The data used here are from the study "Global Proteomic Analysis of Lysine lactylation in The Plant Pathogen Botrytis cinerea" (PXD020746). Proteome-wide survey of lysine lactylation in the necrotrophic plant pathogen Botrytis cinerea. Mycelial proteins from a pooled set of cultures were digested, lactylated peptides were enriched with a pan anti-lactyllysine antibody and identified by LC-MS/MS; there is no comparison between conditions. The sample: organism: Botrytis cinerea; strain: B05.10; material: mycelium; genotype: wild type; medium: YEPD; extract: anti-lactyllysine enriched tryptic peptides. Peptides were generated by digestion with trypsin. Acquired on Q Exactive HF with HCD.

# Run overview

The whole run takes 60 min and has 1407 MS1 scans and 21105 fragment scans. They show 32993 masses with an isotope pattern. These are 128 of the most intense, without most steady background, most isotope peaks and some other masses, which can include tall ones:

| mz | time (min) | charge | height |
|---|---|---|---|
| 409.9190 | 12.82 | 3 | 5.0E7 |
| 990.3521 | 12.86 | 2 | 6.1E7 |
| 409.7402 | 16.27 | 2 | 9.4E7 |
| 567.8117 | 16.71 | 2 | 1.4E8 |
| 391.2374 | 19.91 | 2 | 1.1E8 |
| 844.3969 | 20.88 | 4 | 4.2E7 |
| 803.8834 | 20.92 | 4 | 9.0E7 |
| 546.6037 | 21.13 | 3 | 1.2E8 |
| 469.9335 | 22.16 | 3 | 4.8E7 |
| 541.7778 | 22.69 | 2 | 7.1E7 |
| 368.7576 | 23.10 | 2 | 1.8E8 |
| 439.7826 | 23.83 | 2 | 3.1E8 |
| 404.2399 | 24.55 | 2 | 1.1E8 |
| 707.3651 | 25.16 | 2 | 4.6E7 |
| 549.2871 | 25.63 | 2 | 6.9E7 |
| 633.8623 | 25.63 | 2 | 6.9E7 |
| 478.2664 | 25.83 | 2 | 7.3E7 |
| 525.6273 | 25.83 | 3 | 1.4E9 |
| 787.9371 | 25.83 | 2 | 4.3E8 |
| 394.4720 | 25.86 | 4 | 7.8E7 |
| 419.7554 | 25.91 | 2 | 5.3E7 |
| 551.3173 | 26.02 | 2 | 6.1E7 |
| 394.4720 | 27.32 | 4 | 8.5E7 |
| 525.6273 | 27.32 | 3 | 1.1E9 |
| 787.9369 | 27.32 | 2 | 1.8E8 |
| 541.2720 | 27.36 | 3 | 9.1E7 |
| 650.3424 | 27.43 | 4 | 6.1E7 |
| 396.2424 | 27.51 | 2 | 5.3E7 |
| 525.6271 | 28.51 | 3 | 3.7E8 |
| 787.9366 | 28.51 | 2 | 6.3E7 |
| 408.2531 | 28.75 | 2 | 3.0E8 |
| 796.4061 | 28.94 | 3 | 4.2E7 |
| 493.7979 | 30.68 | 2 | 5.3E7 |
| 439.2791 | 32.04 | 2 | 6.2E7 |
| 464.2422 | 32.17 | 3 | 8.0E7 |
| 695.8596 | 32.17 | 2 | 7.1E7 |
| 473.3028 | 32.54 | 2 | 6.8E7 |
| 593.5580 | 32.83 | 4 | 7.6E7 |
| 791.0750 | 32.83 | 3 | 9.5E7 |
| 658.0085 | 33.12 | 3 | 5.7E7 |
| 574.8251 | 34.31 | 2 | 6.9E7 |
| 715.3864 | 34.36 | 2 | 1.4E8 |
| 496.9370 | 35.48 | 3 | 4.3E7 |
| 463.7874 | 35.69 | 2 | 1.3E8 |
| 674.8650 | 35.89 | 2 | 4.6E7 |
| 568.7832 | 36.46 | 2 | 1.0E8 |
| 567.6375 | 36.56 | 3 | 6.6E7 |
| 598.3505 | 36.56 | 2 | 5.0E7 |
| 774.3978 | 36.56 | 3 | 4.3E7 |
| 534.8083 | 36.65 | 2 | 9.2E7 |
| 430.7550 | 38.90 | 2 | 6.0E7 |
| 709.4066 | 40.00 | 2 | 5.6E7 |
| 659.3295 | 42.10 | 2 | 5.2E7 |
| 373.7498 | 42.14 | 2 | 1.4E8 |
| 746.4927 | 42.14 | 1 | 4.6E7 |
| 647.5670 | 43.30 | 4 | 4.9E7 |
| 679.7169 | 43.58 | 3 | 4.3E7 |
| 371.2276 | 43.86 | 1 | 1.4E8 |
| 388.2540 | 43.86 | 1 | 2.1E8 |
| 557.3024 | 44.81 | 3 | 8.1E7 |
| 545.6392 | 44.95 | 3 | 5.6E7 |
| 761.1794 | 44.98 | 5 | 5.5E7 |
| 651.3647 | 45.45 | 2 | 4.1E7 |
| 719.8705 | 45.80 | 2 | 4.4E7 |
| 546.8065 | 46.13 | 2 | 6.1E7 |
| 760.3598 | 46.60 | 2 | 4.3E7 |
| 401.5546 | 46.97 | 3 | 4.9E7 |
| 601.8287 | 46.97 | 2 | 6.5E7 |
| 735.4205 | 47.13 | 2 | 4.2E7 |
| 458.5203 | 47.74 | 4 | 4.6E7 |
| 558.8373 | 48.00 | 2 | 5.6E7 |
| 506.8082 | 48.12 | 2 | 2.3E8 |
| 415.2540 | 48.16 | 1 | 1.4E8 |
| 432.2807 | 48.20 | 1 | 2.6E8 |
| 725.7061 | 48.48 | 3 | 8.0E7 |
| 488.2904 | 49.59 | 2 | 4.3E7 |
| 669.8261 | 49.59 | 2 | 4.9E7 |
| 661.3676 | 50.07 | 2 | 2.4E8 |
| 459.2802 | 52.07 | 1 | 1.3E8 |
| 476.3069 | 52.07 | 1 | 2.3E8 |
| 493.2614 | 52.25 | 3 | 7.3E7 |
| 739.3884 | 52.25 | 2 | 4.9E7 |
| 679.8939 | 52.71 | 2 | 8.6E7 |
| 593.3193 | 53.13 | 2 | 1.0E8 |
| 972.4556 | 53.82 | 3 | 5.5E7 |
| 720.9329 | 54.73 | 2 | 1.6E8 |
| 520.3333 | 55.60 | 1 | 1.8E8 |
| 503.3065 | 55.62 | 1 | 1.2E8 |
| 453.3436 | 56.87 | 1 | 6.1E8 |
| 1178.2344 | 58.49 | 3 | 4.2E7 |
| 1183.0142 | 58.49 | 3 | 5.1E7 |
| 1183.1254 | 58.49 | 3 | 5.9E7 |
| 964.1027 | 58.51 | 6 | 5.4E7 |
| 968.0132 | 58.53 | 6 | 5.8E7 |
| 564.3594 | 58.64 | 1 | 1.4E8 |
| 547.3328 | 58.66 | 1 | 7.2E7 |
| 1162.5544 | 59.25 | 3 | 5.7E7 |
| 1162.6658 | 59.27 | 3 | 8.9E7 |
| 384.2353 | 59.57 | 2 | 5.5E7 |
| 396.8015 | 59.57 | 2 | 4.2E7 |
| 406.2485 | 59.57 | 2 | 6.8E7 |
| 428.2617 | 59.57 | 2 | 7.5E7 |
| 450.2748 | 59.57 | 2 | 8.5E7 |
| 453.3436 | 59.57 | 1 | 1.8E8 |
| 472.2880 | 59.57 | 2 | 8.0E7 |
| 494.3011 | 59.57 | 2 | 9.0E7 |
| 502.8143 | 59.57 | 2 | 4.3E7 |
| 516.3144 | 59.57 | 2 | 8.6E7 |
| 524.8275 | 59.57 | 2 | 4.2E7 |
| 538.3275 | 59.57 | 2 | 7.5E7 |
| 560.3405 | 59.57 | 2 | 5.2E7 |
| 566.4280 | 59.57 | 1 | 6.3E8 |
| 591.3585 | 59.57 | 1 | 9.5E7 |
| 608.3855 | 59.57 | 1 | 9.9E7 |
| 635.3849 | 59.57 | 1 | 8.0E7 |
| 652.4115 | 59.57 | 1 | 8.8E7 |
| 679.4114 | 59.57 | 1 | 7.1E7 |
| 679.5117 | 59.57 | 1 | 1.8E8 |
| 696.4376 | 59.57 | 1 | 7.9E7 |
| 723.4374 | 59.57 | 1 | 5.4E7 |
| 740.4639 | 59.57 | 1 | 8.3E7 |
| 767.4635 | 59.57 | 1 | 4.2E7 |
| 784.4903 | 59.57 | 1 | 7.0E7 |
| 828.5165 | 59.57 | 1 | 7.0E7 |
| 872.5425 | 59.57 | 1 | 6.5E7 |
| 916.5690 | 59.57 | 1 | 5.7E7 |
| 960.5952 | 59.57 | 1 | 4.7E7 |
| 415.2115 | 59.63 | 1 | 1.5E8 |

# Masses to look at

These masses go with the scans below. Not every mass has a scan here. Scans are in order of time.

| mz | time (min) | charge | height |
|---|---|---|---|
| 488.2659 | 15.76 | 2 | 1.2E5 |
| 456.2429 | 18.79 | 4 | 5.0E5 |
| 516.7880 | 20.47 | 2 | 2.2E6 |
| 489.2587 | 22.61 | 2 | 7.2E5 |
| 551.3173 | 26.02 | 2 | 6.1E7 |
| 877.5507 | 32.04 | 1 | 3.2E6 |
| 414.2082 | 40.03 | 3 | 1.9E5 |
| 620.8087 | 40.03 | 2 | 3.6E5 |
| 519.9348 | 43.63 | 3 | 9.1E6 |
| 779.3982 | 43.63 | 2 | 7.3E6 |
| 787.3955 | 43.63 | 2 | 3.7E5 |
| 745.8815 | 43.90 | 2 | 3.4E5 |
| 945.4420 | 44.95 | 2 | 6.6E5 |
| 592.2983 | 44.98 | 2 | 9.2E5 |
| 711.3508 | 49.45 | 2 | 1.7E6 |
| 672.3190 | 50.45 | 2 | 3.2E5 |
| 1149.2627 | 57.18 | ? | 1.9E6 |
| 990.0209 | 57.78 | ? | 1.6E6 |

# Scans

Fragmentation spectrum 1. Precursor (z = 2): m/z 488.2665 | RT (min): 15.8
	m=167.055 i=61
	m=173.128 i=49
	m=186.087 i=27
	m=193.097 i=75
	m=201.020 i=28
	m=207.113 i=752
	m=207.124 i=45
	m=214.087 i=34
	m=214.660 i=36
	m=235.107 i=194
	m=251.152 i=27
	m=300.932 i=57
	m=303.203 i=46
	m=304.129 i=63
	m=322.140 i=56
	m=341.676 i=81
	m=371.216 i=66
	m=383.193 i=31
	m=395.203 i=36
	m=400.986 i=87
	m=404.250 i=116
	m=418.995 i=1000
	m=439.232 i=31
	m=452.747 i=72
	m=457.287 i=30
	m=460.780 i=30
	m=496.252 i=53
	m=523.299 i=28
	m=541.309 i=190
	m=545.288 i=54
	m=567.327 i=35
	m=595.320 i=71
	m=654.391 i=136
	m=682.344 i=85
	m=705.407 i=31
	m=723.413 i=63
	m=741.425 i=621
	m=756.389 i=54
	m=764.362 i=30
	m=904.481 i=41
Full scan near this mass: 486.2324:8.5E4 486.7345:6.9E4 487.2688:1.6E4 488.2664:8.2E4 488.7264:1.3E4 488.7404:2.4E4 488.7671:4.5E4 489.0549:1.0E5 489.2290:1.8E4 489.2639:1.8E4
Ranked matches:
#1 AYSLHTGVK: 0.99
What each peak is:
	m=167.055 i=61 [n/a]
	m=173.128 i=49 [n/a]
	m=186.087 i=27 [n/a]
	m=193.097 i=75 [n/a]
	m=201.020 i=28 [n/a]
	m=207.113 i=752 [a2]
	m=207.124 i=45 [n/a]
	m=214.087 i=34 [n/a]
	m=214.660 i=36 [n/a]
	m=235.107 i=194 [b2]
	m=251.152 i=27 [int LH]
	m=300.932 i=57 [n/a]
	m=303.203 i=46 [y3]
	m=304.129 i=63 [b3-H2O]
	m=322.140 i=56 [b3]
	m=341.676 i=81 [n/a]
	m=371.216 i=66 [y7(2+)]
	m=383.193 i=31 [n/a]
	m=395.203 i=36 [int HTGV]
	m=400.986 i=87 [n/a]
	m=404.250 i=116 [y4]
	m=418.995 i=1000 [n/a]
	m=439.232 i=31 [int SLHT]
	m=452.747 i=72 [y8(2+)]
	m=457.287 i=30 [n/a]
	m=460.780 i=30 [n/a]
	m=496.252 i=53 [n/a]
	m=523.299 i=28 [y5-H2O]
	m=541.309 i=190 [y5]
	m=545.288 i=54 [n/a]
	m=567.327 i=35 [n/a]
	m=595.320 i=71 [n/a]
	m=654.391 i=136 [y6]
	m=682.344 i=85 [n/a]
	m=705.407 i=31 [n/a]
	m=723.413 i=63 [y7-H2O]
	m=741.425 i=621 [y7]
	m=756.389 i=54 [n/a]
	m=764.362 i=30 [n/a]
	m=904.481 i=41 [y8]

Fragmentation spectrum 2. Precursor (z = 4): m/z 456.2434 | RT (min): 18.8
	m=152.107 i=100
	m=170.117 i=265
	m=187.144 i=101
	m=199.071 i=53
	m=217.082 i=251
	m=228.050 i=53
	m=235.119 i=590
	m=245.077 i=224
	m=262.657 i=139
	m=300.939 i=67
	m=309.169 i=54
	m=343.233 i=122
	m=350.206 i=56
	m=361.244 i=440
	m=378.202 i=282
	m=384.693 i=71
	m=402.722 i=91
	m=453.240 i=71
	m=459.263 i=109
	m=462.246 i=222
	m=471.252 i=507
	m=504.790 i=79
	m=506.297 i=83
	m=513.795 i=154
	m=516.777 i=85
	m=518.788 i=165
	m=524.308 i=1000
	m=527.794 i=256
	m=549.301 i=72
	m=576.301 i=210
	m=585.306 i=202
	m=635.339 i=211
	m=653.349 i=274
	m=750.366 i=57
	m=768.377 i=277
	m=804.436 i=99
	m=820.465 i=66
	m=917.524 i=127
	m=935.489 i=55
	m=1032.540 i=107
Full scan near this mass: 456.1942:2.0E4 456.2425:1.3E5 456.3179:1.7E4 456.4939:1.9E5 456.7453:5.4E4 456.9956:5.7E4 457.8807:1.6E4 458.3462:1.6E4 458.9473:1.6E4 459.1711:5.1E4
Ranked matches:
#1 HPSKPHLSGLDEYK[+86.0368]K: 0.30
#2 HPSKPHLSGLDEYKK[+86.0368]: 0.10
The peaks do not settle the modification site.
What each peak is (best match):
	m=152.107 i=100 [n/a]
	m=170.117 i=265 [n/a]
	m=187.144 i=101 [n/a]
	m=199.071 i=53 [n/a]
	m=217.082 i=251 [int DE-CO]
	m=228.050 i=53 [n/a]
	m=235.119 i=590 [b2]
	m=245.077 i=224 [int DE]
	m=262.657 i=139 [y3(2+)]
	m=300.939 i=67 [n/a]
	m=309.169 i=54 [n/a]
	m=343.233 i=122 [y2-H2O]
	m=350.206 i=56 [int YK[+86.0368]-CO]
	m=361.244 i=440 [y2]
	m=378.202 i=282 [int YK[+86.0368]]
	m=384.693 i=71 [y5(2+)]
	m=402.722 i=91 [n/a]
	m=453.240 i=71 [n/a]
	m=459.263 i=109 [n/a]
	m=462.246 i=222 [b9-H2O(2+)]
	m=471.252 i=507 [b9(2+)]
	m=504.790 i=79 [n/a]
	m=506.297 i=83 [y3-H2O]
	m=513.795 i=154 [n/a]
	m=516.777 i=85 [n/a]
	m=518.788 i=165 [b10-H2O(2+)]
	m=524.308 i=1000 [y3]
	m=527.794 i=256 [b10(2+)]
	m=549.301 i=72 [n/a]
	m=576.301 i=210 [b11-H2O(2+)]
	m=585.306 i=202 [b11(2+)]
	m=635.339 i=211 [y4-H2O]
	m=653.349 i=274 [y4]
	m=750.366 i=57 [y5-H2O]
	m=768.377 i=277 [y5]
	m=804.436 i=99 [n/a]
	m=820.465 i=66 [n/a]
	m=917.524 i=127 [n/a]
	m=935.489 i=55 [n/a]
	m=1032.540 i=107 [n/a]

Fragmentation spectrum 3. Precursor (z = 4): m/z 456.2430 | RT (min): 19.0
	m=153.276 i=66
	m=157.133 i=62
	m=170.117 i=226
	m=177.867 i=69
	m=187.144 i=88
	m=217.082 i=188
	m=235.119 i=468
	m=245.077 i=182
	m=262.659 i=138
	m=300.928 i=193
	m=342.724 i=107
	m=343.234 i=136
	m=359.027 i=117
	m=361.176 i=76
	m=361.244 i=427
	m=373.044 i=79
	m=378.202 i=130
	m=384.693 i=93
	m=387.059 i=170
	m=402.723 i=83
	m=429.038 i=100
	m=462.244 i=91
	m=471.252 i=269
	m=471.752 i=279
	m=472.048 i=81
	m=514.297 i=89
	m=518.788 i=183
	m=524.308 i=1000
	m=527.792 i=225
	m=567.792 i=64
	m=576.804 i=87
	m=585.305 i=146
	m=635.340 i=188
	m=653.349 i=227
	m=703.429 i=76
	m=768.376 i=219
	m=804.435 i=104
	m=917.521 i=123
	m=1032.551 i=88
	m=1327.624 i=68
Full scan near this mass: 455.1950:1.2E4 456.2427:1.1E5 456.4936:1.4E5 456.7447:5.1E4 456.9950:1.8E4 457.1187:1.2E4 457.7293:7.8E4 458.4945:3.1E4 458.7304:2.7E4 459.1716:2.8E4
Ranked matches:
#1 HPSKPHLSGLDEYK[+86.0368]K: 0.25
#2 HPSKPHLSGLDEYKK[+86.0368]: 0.10
The peaks do not settle the modification site.
What each peak is (best match):
	m=153.276 i=66 [n/a]
	m=157.133 i=62 [n/a]
	m=170.117 i=226 [n/a]
	m=177.867 i=69 [n/a]
	m=187.144 i=88 [n/a]
	m=217.082 i=188 [int DE-CO]
	m=235.119 i=468 [b2]
	m=245.077 i=182 [int DE]
	m=262.659 i=138 [y3(2+)]
	m=300.928 i=193 [n/a]
	m=342.724 i=107 [n/a]
	m=343.234 i=136 [y2-H2O]
	m=359.027 i=117 [n/a]
	m=361.176 i=76 [n/a]
	m=361.244 i=427 [y2]
	m=373.044 i=79 [n/a]
	m=378.202 i=130 [int YK[+86.0368]]
	m=384.693 i=93 [y5(2+)]
	m=387.059 i=170 [n/a]
	m=402.723 i=83 [n/a]
	m=429.038 i=100 [n/a]
	m=462.244 i=91 [b9-H2O(2+)]
	m=471.252 i=269 [b9(2+)]
	m=471.752 i=279 [b9(2+) isotope]
	m=472.048 i=81 [n/a]
	m=514.297 i=89 [n/a]
	m=518.788 i=183 [b10-H2O(2+)]
	m=524.308 i=1000 [y3]
	m=527.792 i=225 [b10(2+)]
	m=567.792 i=64 [n/a]
	m=576.804 i=87 [n/a]
	m=585.305 i=146 [b11(2+)]
	m=635.340 i=188 [y4-H2O]
	m=653.349 i=227 [y4]
	m=703.429 i=76 [n/a]
	m=768.376 i=219 [y5]
	m=804.435 i=104 [n/a]
	m=917.521 i=123 [n/a]
	m=1032.551 i=88 [n/a]
	m=1327.624 i=68 [n/a]

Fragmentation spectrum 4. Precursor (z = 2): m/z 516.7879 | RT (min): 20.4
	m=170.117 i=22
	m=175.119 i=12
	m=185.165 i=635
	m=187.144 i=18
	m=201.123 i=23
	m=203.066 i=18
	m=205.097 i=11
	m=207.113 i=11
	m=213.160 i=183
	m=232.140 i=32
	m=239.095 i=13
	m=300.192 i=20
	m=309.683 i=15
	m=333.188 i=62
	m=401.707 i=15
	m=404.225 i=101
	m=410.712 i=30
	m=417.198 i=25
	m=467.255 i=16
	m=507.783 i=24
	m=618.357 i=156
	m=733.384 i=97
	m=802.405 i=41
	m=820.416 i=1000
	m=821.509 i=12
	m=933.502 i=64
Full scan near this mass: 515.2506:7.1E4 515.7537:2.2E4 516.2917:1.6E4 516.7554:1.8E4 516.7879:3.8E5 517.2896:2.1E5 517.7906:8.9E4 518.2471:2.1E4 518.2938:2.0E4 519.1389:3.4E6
Ranked matches:
#1 VISDK[+86.0368]ATGR: 0.90
What each peak is:
	m=170.117 i=22 [n/a]
	m=175.119 i=12 [y1]
	m=185.165 i=635 [a2]
	m=187.144 i=18 [n/a]
	m=201.123 i=23 [int IS]
	m=203.066 i=18 [int SD]
	m=205.097 i=11 [n/a]
	m=207.113 i=11 [n/a]
	m=213.160 i=183 [b2]
	m=232.140 i=32 [y2]
	m=239.095 i=13 [n/a]
	m=300.192 i=20 [b3]
	m=309.683 i=15 [y5(2+)]
	m=333.188 i=62 [y3]
	m=401.707 i=15 [y7-H2O(2+)]
	m=404.225 i=101 [y4]
	m=410.712 i=30 [y7(2+)]
	m=417.198 i=25 [int SDK[+86.0368]]
	m=467.255 i=16 [y8(2+)]
	m=507.783 i=24 [precursor-H2O(2+)]
	m=618.357 i=156 [y5]
	m=733.384 i=97 [y6]
	m=802.405 i=41 [y7-H2O]
	m=820.416 i=1000 [y7]
	m=821.509 i=12 [n/a]
	m=933.502 i=64 [y8]

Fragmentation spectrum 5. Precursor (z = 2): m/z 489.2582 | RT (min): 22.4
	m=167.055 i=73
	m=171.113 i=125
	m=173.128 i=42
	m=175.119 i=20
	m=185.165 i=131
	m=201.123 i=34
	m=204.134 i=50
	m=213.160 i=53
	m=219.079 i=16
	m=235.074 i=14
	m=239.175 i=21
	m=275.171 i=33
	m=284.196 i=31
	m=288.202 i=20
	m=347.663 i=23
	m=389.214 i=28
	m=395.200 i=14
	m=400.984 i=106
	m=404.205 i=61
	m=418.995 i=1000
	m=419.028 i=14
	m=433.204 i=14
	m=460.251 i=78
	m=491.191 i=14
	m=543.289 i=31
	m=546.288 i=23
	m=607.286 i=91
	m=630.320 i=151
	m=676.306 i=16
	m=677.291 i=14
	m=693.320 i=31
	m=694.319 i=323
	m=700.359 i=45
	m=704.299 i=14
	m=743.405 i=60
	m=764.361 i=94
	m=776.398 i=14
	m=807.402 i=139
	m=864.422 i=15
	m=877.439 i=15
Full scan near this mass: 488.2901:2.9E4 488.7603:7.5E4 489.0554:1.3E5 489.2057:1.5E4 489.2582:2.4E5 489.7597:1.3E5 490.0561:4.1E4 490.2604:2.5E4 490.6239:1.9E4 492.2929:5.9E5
Ranked matches:
#1 GLLSM[+15.9949]ANAGK: 0.99
What each peak is:
	m=167.055 i=73 [n/a]
	m=171.113 i=125 [b2]
	m=173.128 i=42 [n/a]
	m=175.119 i=20 [n/a]
	m=185.165 i=131 [n/a]
	m=201.123 i=34 [n/a]
	m=204.134 i=50 [y2]
	m=213.160 i=53 [n/a]
	m=219.079 i=16 [n/a]
	m=235.074 i=14 [n/a]
	m=239.175 i=21 [n/a]
	m=275.171 i=33 [y3]
	m=284.196 i=31 [b3]
	m=288.202 i=20 [n/a]
	m=347.663 i=23 [y7(2+)]
	m=389.214 i=28 [y4]
	m=395.200 i=14 [y8-H2O(2+)]
	m=400.984 i=106 [n/a]
	m=404.205 i=61 [y8(2+)]
	m=418.995 i=1000 [n/a]
	m=419.028 i=14 [n/a]
	m=433.204 i=14 [n/a]
	m=460.251 i=78 [y5]
	m=491.191 i=14 [n/a]
	m=543.289 i=31 [y6-CH4SO]
	m=546.288 i=23 [n/a]
	m=607.286 i=91 [y6]
	m=630.320 i=151 [y7-CH4SO]
	m=676.306 i=16 [y7-H2O]
	m=677.291 i=14 [y7-NH3]
	m=693.320 i=31 [n/a]
	m=694.319 i=323 [y7]
	m=700.359 i=45 [n/a]
	m=704.299 i=14 [n/a]
	m=743.405 i=60 [y8-CH4SO]
	m=764.361 i=94 [n/a]
	m=776.398 i=14 [n/a]
	m=807.402 i=139 [y8]
	m=864.422 i=15 [n/a]
	m=877.439 i=15 [n/a]

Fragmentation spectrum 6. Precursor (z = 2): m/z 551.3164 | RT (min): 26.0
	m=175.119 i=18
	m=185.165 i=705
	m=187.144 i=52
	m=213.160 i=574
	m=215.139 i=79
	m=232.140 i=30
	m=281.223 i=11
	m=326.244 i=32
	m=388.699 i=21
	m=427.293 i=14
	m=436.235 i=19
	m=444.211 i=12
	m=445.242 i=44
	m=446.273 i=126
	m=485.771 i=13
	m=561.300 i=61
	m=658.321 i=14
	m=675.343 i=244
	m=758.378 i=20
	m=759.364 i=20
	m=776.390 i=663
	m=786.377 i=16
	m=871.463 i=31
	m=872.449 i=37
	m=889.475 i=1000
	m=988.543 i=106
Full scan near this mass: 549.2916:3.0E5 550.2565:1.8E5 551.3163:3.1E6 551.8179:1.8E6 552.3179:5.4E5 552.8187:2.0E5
Ranked matches:
#1 IVITNDK[+86.0368]GR: 0.90
What each peak is:
	m=175.119 i=18 [y1]
	m=185.165 i=705 [a2]
	m=187.144 i=52 [int IT-CO]
	m=213.160 i=574 [b2]
	m=215.139 i=79 [int IT]
	m=232.140 i=30 [y2]
	m=281.223 i=11 [n/a]
	m=326.244 i=32 [b3]
	m=388.699 i=21 [y6(2+)]
	m=427.293 i=14 [b4]
	m=436.235 i=19 [y7-H2O(2+)]
	m=444.211 i=12 [int NDK[+86.0368]]
	m=445.242 i=44 [y7(2+)]
	m=446.273 i=126 [y3]
	m=485.771 i=13 [y8-H2O(2+)]
	m=561.300 i=61 [y4]
	m=658.321 i=14 [y5-NH3]
	m=675.343 i=244 [y5]
	m=758.378 i=20 [y6-H2O]
	m=759.364 i=20 [y6-NH3]
	m=776.390 i=663 [y6]
	m=786.377 i=16 [n/a]
	m=871.463 i=31 [y7-H2O]
	m=872.449 i=37 [y7-NH3]
	m=889.475 i=1000 [y7]
	m=988.543 i=106 [y8]

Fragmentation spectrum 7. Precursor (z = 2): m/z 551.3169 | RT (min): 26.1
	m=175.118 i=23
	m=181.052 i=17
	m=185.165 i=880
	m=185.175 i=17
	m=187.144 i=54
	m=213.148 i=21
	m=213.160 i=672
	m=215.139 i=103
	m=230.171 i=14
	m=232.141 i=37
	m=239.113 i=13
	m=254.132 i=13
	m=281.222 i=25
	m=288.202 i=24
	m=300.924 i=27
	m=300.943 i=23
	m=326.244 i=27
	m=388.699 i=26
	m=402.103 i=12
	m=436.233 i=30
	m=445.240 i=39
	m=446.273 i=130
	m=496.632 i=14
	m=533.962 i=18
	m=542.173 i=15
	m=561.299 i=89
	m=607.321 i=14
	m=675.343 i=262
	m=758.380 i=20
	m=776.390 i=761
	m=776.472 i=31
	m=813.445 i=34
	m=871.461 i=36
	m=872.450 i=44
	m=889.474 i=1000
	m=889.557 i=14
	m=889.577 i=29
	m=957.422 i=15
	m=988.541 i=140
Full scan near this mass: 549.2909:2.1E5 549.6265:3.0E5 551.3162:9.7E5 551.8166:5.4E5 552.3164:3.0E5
The same precursor as scan 6 and at about the same time. The peaks in common include that scan's y3, y4, y5, y6, y6(2+), y7, y7(2+) and y8.
Ranked matches:
#1 IVITNDK[+86.0368]GR: 0.90
What each peak is:
	m=175.118 i=23 [y1]
	m=181.052 i=17 [n/a]
	m=185.165 i=880 [a2]
	m=185.175 i=17 [n/a]
	m=187.144 i=54 [int IT-CO]
	m=213.148 i=21 [n/a]
	m=213.160 i=672 [b2]
	m=215.139 i=103 [int IT]
	m=230.171 i=14 [n/a]
	m=232.141 i=37 [y2]
	m=239.113 i=13 [n/a]
	m=254.132 i=13 [n/a]
	m=281.222 i=25 [n/a]
	m=288.202 i=24 [n/a]
	m=300.924 i=27 [n/a]
	m=300.943 i=23 [n/a]
	m=326.244 i=27 [b3]
	m=388.699 i=26 [y6(2+)]
	m=402.103 i=12 [n/a]
	m=436.233 i=30 [y7-H2O(2+)]
	m=445.240 i=39 [y7(2+)]
	m=446.273 i=130 [y3]
	m=496.632 i=14 [n/a]
	m=533.962 i=18 [n/a]
	m=542.173 i=15 [n/a]
	m=561.299 i=89 [y4]
	m=607.321 i=14 [n/a]
	m=675.343 i=262 [y5]
	m=758.380 i=20 [y6-H2O]
	m=776.390 i=761 [y6]
	m=776.472 i=31 [n/a]
	m=813.445 i=34 [n/a]
	m=871.461 i=36 [y7-H2O]
	m=872.450 i=44 [y7-NH3]
	m=889.474 i=1000 [y7]
	m=889.557 i=14 [n/a]
	m=889.577 i=29 [n/a]
	m=957.422 i=15 [n/a]
	m=988.541 i=140 [y8]

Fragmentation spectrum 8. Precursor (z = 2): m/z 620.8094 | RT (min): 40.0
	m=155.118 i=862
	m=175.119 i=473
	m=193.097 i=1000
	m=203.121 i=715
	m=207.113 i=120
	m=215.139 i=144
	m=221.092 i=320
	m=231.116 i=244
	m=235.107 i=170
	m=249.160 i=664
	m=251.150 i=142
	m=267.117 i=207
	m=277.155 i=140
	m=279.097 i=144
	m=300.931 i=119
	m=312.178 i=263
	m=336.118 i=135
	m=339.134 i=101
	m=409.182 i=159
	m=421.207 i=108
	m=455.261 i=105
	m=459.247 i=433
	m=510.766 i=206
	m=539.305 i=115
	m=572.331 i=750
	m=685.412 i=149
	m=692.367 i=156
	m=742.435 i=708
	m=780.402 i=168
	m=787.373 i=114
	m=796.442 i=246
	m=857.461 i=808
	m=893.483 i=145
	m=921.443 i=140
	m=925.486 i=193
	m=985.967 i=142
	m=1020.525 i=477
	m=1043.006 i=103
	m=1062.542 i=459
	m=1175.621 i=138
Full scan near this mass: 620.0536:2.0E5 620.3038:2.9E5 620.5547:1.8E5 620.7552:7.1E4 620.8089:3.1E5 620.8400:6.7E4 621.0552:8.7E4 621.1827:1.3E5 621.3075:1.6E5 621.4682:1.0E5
Ranked matches:
#1 GYYDGIIFHR: 0.99
What each peak is:
	m=155.118 i=862 [n/a]
	m=175.119 i=473 [y1]
	m=193.097 i=1000 [a2]
	m=203.121 i=715 [n/a]
	m=207.113 i=120 [n/a]
	m=215.139 i=144 [n/a]
	m=221.092 i=320 [b2]
	m=231.116 i=244 [n/a]
	m=235.107 i=170 [n/a]
	m=249.160 i=664 [n/a]
	m=251.150 i=142 [n/a]
	m=267.117 i=207 [n/a]
	m=277.155 i=140 [n/a]
	m=279.097 i=144 [int YD]
	m=300.931 i=119 [n/a]
	m=312.178 i=263 [y2]
	m=336.118 i=135 [int YDG]
	m=339.134 i=101 [n/a]
	m=409.182 i=159 [n/a]
	m=421.207 i=108 [n/a]
	m=455.261 i=105 [n/a]
	m=459.247 i=433 [y3]
	m=510.766 i=206 [y8(2+)]
	m=539.305 i=115 [n/a]
	m=572.331 i=750 [y4]
	m=685.412 i=149 [y5]
	m=692.367 i=156 [n/a]
	m=742.435 i=708 [y6]
	m=780.402 i=168 [n/a]
	m=787.373 i=114 [n/a]
	m=796.442 i=246 [n/a]
	m=857.461 i=808 [y7]
	m=893.483 i=145 [n/a]
	m=921.443 i=140 [n/a]
	m=925.486 i=193 [n/a]
	m=985.967 i=142 [n/a]
	m=1020.525 i=477 [y8]
	m=1043.006 i=103 [n/a]
	m=1062.542 i=459 [n/a]
	m=1175.621 i=138 [n/a]
Probably mixed in: VMYLEDDDIAHIHEGSLNIHR (4+), giving b2 231.116, y4 539.305, y7 796.442, y8 925.486, y9 1062.542, y10 1175.621

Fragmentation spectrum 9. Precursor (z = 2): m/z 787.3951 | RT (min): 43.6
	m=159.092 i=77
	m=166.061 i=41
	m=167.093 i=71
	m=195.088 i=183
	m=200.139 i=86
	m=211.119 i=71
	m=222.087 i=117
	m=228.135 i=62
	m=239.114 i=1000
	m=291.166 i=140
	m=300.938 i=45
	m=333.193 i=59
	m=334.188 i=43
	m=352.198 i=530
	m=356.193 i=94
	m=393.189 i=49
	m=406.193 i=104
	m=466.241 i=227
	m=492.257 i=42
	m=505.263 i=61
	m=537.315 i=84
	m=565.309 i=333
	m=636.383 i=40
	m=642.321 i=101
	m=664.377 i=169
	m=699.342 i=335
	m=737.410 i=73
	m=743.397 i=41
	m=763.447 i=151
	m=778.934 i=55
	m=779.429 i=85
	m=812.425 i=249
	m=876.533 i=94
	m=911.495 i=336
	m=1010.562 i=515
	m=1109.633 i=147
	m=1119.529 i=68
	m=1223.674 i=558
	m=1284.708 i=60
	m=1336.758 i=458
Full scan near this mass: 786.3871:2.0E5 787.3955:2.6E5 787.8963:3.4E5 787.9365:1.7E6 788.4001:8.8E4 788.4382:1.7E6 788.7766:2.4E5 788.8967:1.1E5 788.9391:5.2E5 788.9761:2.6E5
Ranked matches:
#1 NLQVHM[+15.9949]EPYLWK: 0.90
What each peak is:
	m=159.092 i=77 [imm W]
	m=166.061 i=41 [n/a]
	m=167.093 i=71 [n/a]
	m=195.088 i=183 [n/a]
	m=200.139 i=86 [a2]
	m=211.119 i=71 [n/a]
	m=222.087 i=117 [n/a]
	m=228.135 i=62 [b2]
	m=239.114 i=1000 [n/a]
	m=291.166 i=140 [n/a]
	m=300.938 i=45 [n/a]
	m=333.193 i=59 [y2]
	m=334.188 i=43 [n/a]
	m=352.198 i=530 [n/a]
	m=356.193 i=94 [b3]
	m=393.189 i=49 [n/a]
	m=406.193 i=104 [n/a]
	m=466.241 i=227 [n/a]
	m=492.257 i=42 [n/a]
	m=505.263 i=61 [n/a]
	m=537.315 i=84 [n/a]
	m=565.309 i=333 [n/a]
	m=636.383 i=40 [n/a]
	m=642.321 i=101 [n/a]
	m=664.377 i=169 [n/a]
	m=699.342 i=335 [n/a]
	m=737.410 i=73 [n/a]
	m=743.397 i=41 [n/a]
	m=763.447 i=151 [n/a]
	m=778.934 i=55 [n/a]
	m=779.429 i=85 [n/a]
	m=812.425 i=249 [n/a]
	m=876.533 i=94 [n/a]
	m=911.495 i=336 [n/a]
	m=1010.562 i=515 [n/a]
	m=1109.633 i=147 [n/a]
	m=1119.529 i=68 [y8]
	m=1223.674 i=558 [n/a]
	m=1284.708 i=60 [n/a]
	m=1336.758 i=458 [n/a]
Probably mixed in: THINVVVIGHVDSGK (2+), giving b2 239.114, y3 291.166, b3 352.198, y4 406.193, b4 466.241, y5 505.263, b5 565.309, y6 642.321, b6 664.377, y7 699.342, b7 763.447, y8 812.425, b8 876.533, y9 911.495, y10 1010.562, y11 1109.633, y12 1223.674, b12 1284.708, y13 1336.758

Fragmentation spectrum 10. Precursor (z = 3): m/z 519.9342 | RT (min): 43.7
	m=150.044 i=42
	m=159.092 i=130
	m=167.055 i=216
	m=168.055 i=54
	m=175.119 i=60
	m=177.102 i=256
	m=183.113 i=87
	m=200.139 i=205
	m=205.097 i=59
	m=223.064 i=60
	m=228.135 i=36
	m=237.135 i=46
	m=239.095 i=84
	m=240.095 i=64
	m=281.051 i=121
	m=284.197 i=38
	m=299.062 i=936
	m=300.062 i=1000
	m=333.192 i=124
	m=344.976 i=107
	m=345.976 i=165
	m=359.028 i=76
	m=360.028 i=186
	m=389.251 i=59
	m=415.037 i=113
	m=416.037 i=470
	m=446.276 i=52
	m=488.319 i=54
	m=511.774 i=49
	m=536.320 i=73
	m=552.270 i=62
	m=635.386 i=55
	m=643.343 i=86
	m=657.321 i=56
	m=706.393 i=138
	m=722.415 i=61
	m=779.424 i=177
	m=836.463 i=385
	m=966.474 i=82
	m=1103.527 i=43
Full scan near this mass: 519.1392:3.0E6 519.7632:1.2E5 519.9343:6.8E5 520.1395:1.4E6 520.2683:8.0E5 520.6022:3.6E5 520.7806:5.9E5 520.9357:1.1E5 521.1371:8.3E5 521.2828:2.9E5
Compared with scan 9, this peptide measures about 15.99 Da lighter. The peaks in common include scan 9's b2 and y2. Shifted by that mass: scan 9's y8 to 1103.527.
Ranked matches:
#1 NLQVHMEPYLWK: 0.99
What each peak is:
	m=150.044 i=42 [n/a]
	m=159.092 i=130 [imm W]
	m=167.055 i=216 [n/a]
	m=168.055 i=54 [n/a]
	m=175.119 i=60 [n/a]
	m=177.102 i=256 [n/a]
	m=183.113 i=87 [n/a]
	m=200.139 i=205 [a2]
	m=205.097 i=59 [n/a]
	m=223.064 i=60 [n/a]
	m=228.135 i=36 [b2]
	m=237.135 i=46 [n/a]
	m=239.095 i=84 [n/a]
	m=240.095 i=64 [n/a]
	m=281.051 i=121 [n/a]
	m=284.197 i=38 [n/a]
	m=299.062 i=936 [n/a]
	m=300.062 i=1000 [n/a]
	m=333.192 i=124 [y2]
	m=344.976 i=107 [n/a]
	m=345.976 i=165 [n/a]
	m=359.028 i=76 [n/a]
	m=360.028 i=186 [n/a]
	m=389.251 i=59 [n/a]
	m=415.037 i=113 [n/a]
	m=416.037 i=470 [n/a]
	m=446.276 i=52 [y3]
	m=488.319 i=54 [n/a]
	m=511.774 i=49 [n/a]
	m=536.320 i=73 [n/a]
	m=552.270 i=62 [y8(2+)]
	m=635.386 i=55 [n/a]
	m=643.343 i=86 [n/a]
	m=657.321 i=56 [y10-NH3(2+)]
	m=706.393 i=138 [y5]
	m=722.415 i=61 [n/a]
	m=779.424 i=177 [n/a]
	m=836.463 i=385 [n/a]
	m=966.474 i=82 [y7]
	m=1103.527 i=43 [y8]

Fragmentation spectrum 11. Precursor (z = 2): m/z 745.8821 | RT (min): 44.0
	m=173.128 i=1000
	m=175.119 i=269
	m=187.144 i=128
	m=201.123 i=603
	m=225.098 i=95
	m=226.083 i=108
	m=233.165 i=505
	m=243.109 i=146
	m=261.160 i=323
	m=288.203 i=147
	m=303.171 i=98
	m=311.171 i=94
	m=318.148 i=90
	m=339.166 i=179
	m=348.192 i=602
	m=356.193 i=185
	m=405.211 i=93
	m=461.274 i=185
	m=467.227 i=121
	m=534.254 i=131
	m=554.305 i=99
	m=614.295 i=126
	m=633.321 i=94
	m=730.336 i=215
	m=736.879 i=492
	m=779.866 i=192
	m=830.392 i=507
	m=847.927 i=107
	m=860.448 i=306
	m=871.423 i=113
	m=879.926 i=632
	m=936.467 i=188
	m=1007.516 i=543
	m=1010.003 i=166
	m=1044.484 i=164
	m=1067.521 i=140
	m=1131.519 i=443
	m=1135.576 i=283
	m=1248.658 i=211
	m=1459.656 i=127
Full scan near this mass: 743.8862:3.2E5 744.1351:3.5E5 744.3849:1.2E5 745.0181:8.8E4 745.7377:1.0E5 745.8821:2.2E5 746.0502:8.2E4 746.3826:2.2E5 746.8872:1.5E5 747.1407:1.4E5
Ranked matches:
#1 QNLQFLNVETER: 0.99
What each peak is:
	m=173.128 i=1000 [n/a]
	m=175.119 i=269 [y1]
	m=187.144 i=128 [n/a]
	m=201.123 i=603 [n/a]
	m=225.098 i=95 [b2-H2O]
	m=226.083 i=108 [b2-NH3]
	m=233.165 i=505 [n/a]
	m=243.109 i=146 [b2]
	m=261.160 i=323 [n/a]
	m=288.203 i=147 [n/a]
	m=303.171 i=98 [n/a]
	m=311.171 i=94 [n/a]
	m=318.148 i=90 [n/a]
	m=339.166 i=179 [b3-NH3]
	m=348.192 i=602 [n/a]
	m=356.193 i=185 [b3]
	m=405.211 i=93 [y3]
	m=461.274 i=185 [n/a]
	m=467.227 i=121 [b4-NH3]
	m=534.254 i=131 [y4]
	m=554.305 i=99 [n/a]
	m=614.295 i=126 [b5-NH3]
	m=633.321 i=94 [y5]
	m=730.336 i=215 [y6-NH3]
	m=736.879 i=492 [precursor-H2O(2+)]
	m=779.866 i=192 [n/a]
	m=830.392 i=507 [n/a]
	m=847.927 i=107 [n/a]
	m=860.448 i=306 [y7]
	m=871.423 i=113 [n/a]
	m=879.926 i=632 [n/a]
	m=936.467 i=188 [n/a]
	m=1007.516 i=543 [y8]
	m=1010.003 i=166 [n/a]
	m=1044.484 i=164 [n/a]
	m=1067.521 i=140 [n/a]
	m=1131.519 i=443 [n/a]
	m=1135.576 i=283 [y9]
	m=1248.658 i=211 [y10]
	m=1459.656 i=127 [n/a]

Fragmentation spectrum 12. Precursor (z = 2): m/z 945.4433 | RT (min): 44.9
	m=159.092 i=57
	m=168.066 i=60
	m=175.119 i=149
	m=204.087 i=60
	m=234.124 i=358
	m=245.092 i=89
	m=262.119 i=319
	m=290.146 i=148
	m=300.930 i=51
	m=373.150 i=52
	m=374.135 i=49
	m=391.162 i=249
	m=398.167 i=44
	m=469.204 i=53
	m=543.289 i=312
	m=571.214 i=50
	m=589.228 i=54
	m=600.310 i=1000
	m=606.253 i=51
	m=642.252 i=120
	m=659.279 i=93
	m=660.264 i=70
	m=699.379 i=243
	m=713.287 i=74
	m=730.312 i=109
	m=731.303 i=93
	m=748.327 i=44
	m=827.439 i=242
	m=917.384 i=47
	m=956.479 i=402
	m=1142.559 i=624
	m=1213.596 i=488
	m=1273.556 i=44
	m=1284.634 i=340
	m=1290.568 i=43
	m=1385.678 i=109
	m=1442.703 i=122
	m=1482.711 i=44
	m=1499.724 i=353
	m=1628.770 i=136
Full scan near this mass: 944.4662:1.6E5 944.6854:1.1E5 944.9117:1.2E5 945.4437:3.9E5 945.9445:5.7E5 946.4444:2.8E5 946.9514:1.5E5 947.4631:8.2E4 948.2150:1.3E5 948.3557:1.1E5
Ranked matches:
#1 NFEGGTAAWEQVGPGVDR: 0.99
What each peak is:
	m=159.092 i=57 [imm W]
	m=168.066 i=60 [n/a]
	m=175.119 i=149 [y1]
	m=204.087 i=60 [n/a]
	m=234.124 i=358 [a2]
	m=245.092 i=89 [b2-NH3]
	m=262.119 i=319 [b2]
	m=290.146 i=148 [y2]
	m=300.930 i=51 [n/a]
	m=373.150 i=52 [b3-H2O]
	m=374.135 i=49 [b3-NH3]
	m=391.162 i=249 [b3]
	m=398.167 i=44 [n/a]
	m=469.204 i=53 [n/a]
	m=543.289 i=312 [y5]
	m=571.214 i=50 [n/a]
	m=589.228 i=54 [b6-NH3]
	m=600.310 i=1000 [y6]
	m=606.253 i=51 [b6]
	m=642.252 i=120 [n/a]
	m=659.279 i=93 [b7-H2O]
	m=660.264 i=70 [b7-NH3]
	m=699.379 i=243 [y7]
	m=713.287 i=74 [n/a]
	m=730.312 i=109 [b8-H2O]
	m=731.303 i=93 [b8-NH3]
	m=748.327 i=44 [b8]
	m=827.439 i=242 [y8]
	m=917.384 i=47 [b9-NH3]
	m=956.479 i=402 [y9]
	m=1142.559 i=624 [y10]
	m=1213.596 i=488 [y11]
	m=1273.556 i=44 [b12-NH3]
	m=1284.634 i=340 [y12]
	m=1290.568 i=43 [b12]
	m=1385.678 i=109 [y13]
	m=1442.703 i=122 [y14]
	m=1482.711 i=44 [y15-NH3]
	m=1499.724 i=353 [y15]
	m=1628.770 i=136 [y16]

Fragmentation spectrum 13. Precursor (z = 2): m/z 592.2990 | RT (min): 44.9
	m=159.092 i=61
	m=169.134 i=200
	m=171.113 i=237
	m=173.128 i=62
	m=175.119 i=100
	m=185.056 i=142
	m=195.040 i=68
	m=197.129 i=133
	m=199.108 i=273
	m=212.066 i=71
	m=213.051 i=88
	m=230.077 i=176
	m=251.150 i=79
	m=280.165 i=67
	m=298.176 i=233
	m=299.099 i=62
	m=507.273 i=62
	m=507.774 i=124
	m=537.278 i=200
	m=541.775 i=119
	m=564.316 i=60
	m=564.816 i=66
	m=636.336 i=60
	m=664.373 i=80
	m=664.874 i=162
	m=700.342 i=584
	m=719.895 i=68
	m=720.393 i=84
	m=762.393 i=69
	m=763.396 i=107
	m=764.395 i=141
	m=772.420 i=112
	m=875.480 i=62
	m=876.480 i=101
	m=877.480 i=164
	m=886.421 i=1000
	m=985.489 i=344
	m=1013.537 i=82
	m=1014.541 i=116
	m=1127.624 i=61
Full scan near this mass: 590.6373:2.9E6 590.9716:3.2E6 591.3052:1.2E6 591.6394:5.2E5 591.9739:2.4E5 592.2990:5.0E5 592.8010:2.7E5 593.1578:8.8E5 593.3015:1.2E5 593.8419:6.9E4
Ranked matches:
#1 TPVWYFNTR: 0.99
What each peak is:
	m=159.092 i=61 [imm W]
	m=169.134 i=200 [int PV-CO]
	m=171.113 i=237 [a2]
	m=173.128 i=62 [n/a]
	m=175.119 i=100 [y1]
	m=185.056 i=142 [n/a]
	m=195.040 i=68 [n/a]
	m=197.129 i=133 [int PV]
	m=199.108 i=273 [b2]
	m=212.066 i=71 [n/a]
	m=213.051 i=88 [n/a]
	m=230.077 i=176 [n/a]
	m=251.150 i=79 [n/a]
	m=280.165 i=67 [b3-H2O]
	m=298.176 i=233 [b3]
	m=299.099 i=62 [n/a]
	m=507.273 i=62 [n/a]
	m=507.774 i=124 [n/a]
	m=537.278 i=200 [y4]
	m=541.775 i=119 [y8(2+)]
	m=564.316 i=60 [n/a]
	m=564.816 i=66 [n/a]
	m=636.336 i=60 [n/a]
	m=664.373 i=80 [n/a]
	m=664.874 i=162 [n/a]
	m=700.342 i=584 [y5]
	m=719.895 i=68 [n/a]
	m=720.393 i=84 [n/a]
	m=762.393 i=69 [n/a]
	m=763.396 i=107 [n/a]
	m=764.395 i=141 [n/a]
	m=772.420 i=112 [n/a]
	m=875.480 i=62 [n/a]
	m=876.480 i=101 [n/a]
	m=877.480 i=164 [n/a]
	m=886.421 i=1000 [y6]
	m=985.489 i=344 [y7]
	m=1013.537 i=82 [n/a]
	m=1014.541 i=116 [n/a]
	m=1127.624 i=61 [n/a]

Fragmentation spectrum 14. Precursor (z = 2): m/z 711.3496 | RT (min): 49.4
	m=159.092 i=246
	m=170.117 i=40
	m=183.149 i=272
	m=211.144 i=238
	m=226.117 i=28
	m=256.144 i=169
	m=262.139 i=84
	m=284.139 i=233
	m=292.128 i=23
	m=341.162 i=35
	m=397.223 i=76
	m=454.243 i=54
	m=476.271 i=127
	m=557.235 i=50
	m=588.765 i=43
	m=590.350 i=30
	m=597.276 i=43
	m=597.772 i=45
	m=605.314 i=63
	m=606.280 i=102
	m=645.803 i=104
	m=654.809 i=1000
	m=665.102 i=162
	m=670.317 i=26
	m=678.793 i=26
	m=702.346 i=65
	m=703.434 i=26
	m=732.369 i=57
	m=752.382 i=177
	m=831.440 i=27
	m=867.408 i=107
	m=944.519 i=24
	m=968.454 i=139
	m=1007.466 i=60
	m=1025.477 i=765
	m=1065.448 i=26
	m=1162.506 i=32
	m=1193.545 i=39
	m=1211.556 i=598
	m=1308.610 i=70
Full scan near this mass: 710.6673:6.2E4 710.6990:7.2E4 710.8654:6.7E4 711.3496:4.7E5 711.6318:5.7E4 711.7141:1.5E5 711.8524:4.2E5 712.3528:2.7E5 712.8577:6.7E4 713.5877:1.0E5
Ranked matches:
#1 LPWGTDFEK[+86.0368]DK: 0.90
What each peak is:
	m=159.092 i=246 [imm W]
	m=170.117 i=40 [n/a]
	m=183.149 i=272 [a2]
	m=211.144 i=238 [b2]
	m=226.117 i=28 [n/a]
	m=256.144 i=169 [int PW-CO]
	m=262.139 i=84 [y2]
	m=284.139 i=233 [int PW]
	m=292.128 i=23 [n/a]
	m=341.162 i=35 [int PWG]
	m=397.223 i=76 [b3]
	m=454.243 i=54 [b4]
	m=476.271 i=127 [y3]
	m=557.235 i=50 [int PWGTD]
	m=588.765 i=43 [n/a]
	m=590.350 i=30 [n/a]
	m=597.276 i=43 [y9-H2O(2+)]
	m=597.772 i=45 [y9-NH3(2+)]
	m=605.314 i=63 [y4]
	m=606.280 i=102 [y9(2+)]
	m=645.803 i=104 [y10-H2O(2+)]
	m=654.809 i=1000 [y10(2+)]
	m=665.102 i=162 [n/a]
	m=670.317 i=26 [b6]
	m=678.793 i=26 [n/a]
	m=702.346 i=65 [precursor-H2O(2+)]
	m=703.434 i=26 [n/a]
	m=732.369 i=57 [n/a]
	m=752.382 i=177 [y5]
	m=831.440 i=27 [n/a]
	m=867.408 i=107 [y6]
	m=944.519 i=24 [n/a]
	m=968.454 i=139 [y7]
	m=1007.466 i=60 [y8-H2O]
	m=1025.477 i=765 [y8]
	m=1065.448 i=26 [n/a]
	m=1162.506 i=32 [n/a]
	m=1193.545 i=39 [y9-H2O]
	m=1211.556 i=598 [y9]
	m=1308.610 i=70 [y10]

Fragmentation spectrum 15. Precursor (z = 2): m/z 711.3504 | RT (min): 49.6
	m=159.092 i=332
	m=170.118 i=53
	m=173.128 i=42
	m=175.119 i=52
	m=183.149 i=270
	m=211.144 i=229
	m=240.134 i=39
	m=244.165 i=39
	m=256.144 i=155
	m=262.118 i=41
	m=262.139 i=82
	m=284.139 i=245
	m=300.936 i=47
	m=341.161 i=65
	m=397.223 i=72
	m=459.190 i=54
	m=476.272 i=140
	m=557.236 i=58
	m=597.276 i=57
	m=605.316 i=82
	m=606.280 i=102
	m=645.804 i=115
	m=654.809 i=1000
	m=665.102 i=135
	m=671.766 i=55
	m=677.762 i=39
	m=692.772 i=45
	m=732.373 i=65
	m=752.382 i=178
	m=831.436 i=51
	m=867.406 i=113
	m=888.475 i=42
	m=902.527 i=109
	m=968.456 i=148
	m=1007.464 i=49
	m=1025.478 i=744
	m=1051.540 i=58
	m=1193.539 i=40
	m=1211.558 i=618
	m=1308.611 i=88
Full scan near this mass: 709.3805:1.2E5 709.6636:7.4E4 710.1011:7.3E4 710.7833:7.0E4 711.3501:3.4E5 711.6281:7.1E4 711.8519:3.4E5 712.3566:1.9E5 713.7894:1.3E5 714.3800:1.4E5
The same precursor as scan 14 and at about the same time. Shared peaks include scan 14's y5, y6, y7, y8, y9, y9(2+), y10 and y10(2+).
Ranked matches:
#1 LPWGTDFEK[+86.0368]DK: 0.85
What each peak is:
	m=159.092 i=332 [imm W]
	m=170.118 i=53 [n/a]
	m=173.128 i=42 [n/a]
	m=175.119 i=52 [n/a]
	m=183.149 i=270 [a2]
	m=211.144 i=229 [b2]
	m=240.134 i=39 [n/a]
	m=244.165 i=39 [n/a]
	m=256.144 i=155 [int PW-CO]
	m=262.118 i=41 [n/a]
	m=262.139 i=82 [y2]
	m=284.139 i=245 [int PW]
	m=300.936 i=47 [n/a]
	m=341.161 i=65 [int PWG]
	m=397.223 i=72 [b3]
	m=459.190 i=54 [n/a]
	m=476.272 i=140 [y3]
	m=557.236 i=58 [int PWGTD]
	m=597.276 i=57 [y9-H2O(2+)]
	m=605.316 i=82 [y4]
	m=606.280 i=102 [y9(2+)]
	m=645.804 i=115 [y10-H2O(2+)]
	m=654.809 i=1000 [y10(2+)]
	m=665.102 i=135 [n/a]
	m=671.766 i=55 [n/a]
	m=677.762 i=39 [n/a]
	m=692.772 i=45 [n/a]
	m=732.373 i=65 [n/a]
	m=752.382 i=178 [y5]
	m=831.436 i=51 [n/a]
	m=867.406 i=113 [y6]
	m=888.475 i=42 [n/a]
	m=902.527 i=109 [n/a]
	m=968.456 i=148 [y7]
	m=1007.464 i=49 [y8-H2O]
	m=1025.478 i=744 [y8]
	m=1051.540 i=58 [n/a]
	m=1193.539 i=40 [y9-H2O]
	m=1211.558 i=618 [y9]
	m=1308.611 i=88 [y10]

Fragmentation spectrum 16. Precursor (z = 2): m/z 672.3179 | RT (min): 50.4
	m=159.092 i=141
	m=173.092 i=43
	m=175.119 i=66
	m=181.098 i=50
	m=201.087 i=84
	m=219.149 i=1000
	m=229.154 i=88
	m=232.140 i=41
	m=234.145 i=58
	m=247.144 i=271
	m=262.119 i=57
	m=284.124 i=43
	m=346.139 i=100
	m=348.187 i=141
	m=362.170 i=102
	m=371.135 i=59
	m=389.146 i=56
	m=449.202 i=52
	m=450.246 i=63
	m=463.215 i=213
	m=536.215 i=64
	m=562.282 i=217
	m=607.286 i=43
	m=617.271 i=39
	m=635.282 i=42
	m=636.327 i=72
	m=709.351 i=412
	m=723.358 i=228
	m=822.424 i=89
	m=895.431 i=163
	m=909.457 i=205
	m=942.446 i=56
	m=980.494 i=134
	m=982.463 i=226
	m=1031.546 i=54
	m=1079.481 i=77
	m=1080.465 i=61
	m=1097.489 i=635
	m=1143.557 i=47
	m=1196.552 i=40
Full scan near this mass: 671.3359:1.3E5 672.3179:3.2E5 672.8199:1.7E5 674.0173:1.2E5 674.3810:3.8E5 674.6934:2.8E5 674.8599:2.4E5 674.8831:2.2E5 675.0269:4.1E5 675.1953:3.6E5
Ranked matches:
#1 FVDSWFVDNSK: 0.99
What each peak is:
	m=159.092 i=141 [imm W]
	m=173.092 i=43 [n/a]
	m=175.119 i=66 [n/a]
	m=181.098 i=50 [n/a]
	m=201.087 i=84 [n/a]
	m=219.149 i=1000 [a2]
	m=229.154 i=88 [n/a]
	m=232.140 i=41 [n/a]
	m=234.145 i=58 [y2]
	m=247.144 i=271 [b2]
	m=262.119 i=57 [n/a]
	m=284.124 i=43 [n/a]
	m=346.139 i=100 [n/a]
	m=348.187 i=141 [y3]
	m=362.170 i=102 [b3]
	m=371.135 i=59 [int DSW-H2O]
	m=389.146 i=56 [int DSW]
	m=449.202 i=52 [b4]
	m=450.246 i=63 [n/a]
	m=463.215 i=213 [y4]
	m=536.215 i=64 [int DSWF]
	m=562.282 i=217 [y5]
	m=607.286 i=43 [a5]
	m=617.271 i=39 [b5-H2O]
	m=635.282 i=42 [b5]
	m=636.327 i=72 [n/a]
	m=709.351 i=412 [y6]
	m=723.358 i=228 [n/a]
	m=822.424 i=89 [n/a]
	m=895.431 i=163 [y7]
	m=909.457 i=205 [n/a]
	m=942.446 i=56 [n/a]
	m=980.494 i=134 [n/a]
	m=982.463 i=226 [y8]
	m=1031.546 i=54 [n/a]
	m=1079.481 i=77 [y9-H2O]
	m=1080.465 i=61 [y9-NH3]
	m=1097.489 i=635 [y9]
	m=1143.557 i=47 [n/a]
	m=1196.552 i=40 [y10]

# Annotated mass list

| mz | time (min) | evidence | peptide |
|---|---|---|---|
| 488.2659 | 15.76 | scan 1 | AYSLHTGVK |
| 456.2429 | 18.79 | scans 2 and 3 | HPSKPHLSGLDEYK[+86.0368]K (only a guess) |
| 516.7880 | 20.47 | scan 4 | VISDK[+86.0368]ATGR |
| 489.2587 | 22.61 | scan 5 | GLLSM[+15.9949]ANAGK |
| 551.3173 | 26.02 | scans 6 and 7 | IVITNDK[+86.0368]GR |
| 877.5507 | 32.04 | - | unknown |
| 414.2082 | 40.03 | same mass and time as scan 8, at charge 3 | GYYDGIIFHR |
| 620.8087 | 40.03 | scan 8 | GYYDGIIFHR |
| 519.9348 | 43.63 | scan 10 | NLQVHMEPYLWK |
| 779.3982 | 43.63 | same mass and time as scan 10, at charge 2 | NLQVHMEPYLWK |
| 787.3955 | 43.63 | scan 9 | NLQVHM[+15.9949]EPYLWK |
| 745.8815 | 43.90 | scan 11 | QNLQFLNVETER |
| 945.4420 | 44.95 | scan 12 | NFEGGTAAWEQVGPGVDR |
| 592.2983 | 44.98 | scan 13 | TPVWYFNTR |
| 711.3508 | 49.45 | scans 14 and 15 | LPWGTDFEK[+86.0368]DK |
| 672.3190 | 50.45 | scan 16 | FVDSWFVDNSK |
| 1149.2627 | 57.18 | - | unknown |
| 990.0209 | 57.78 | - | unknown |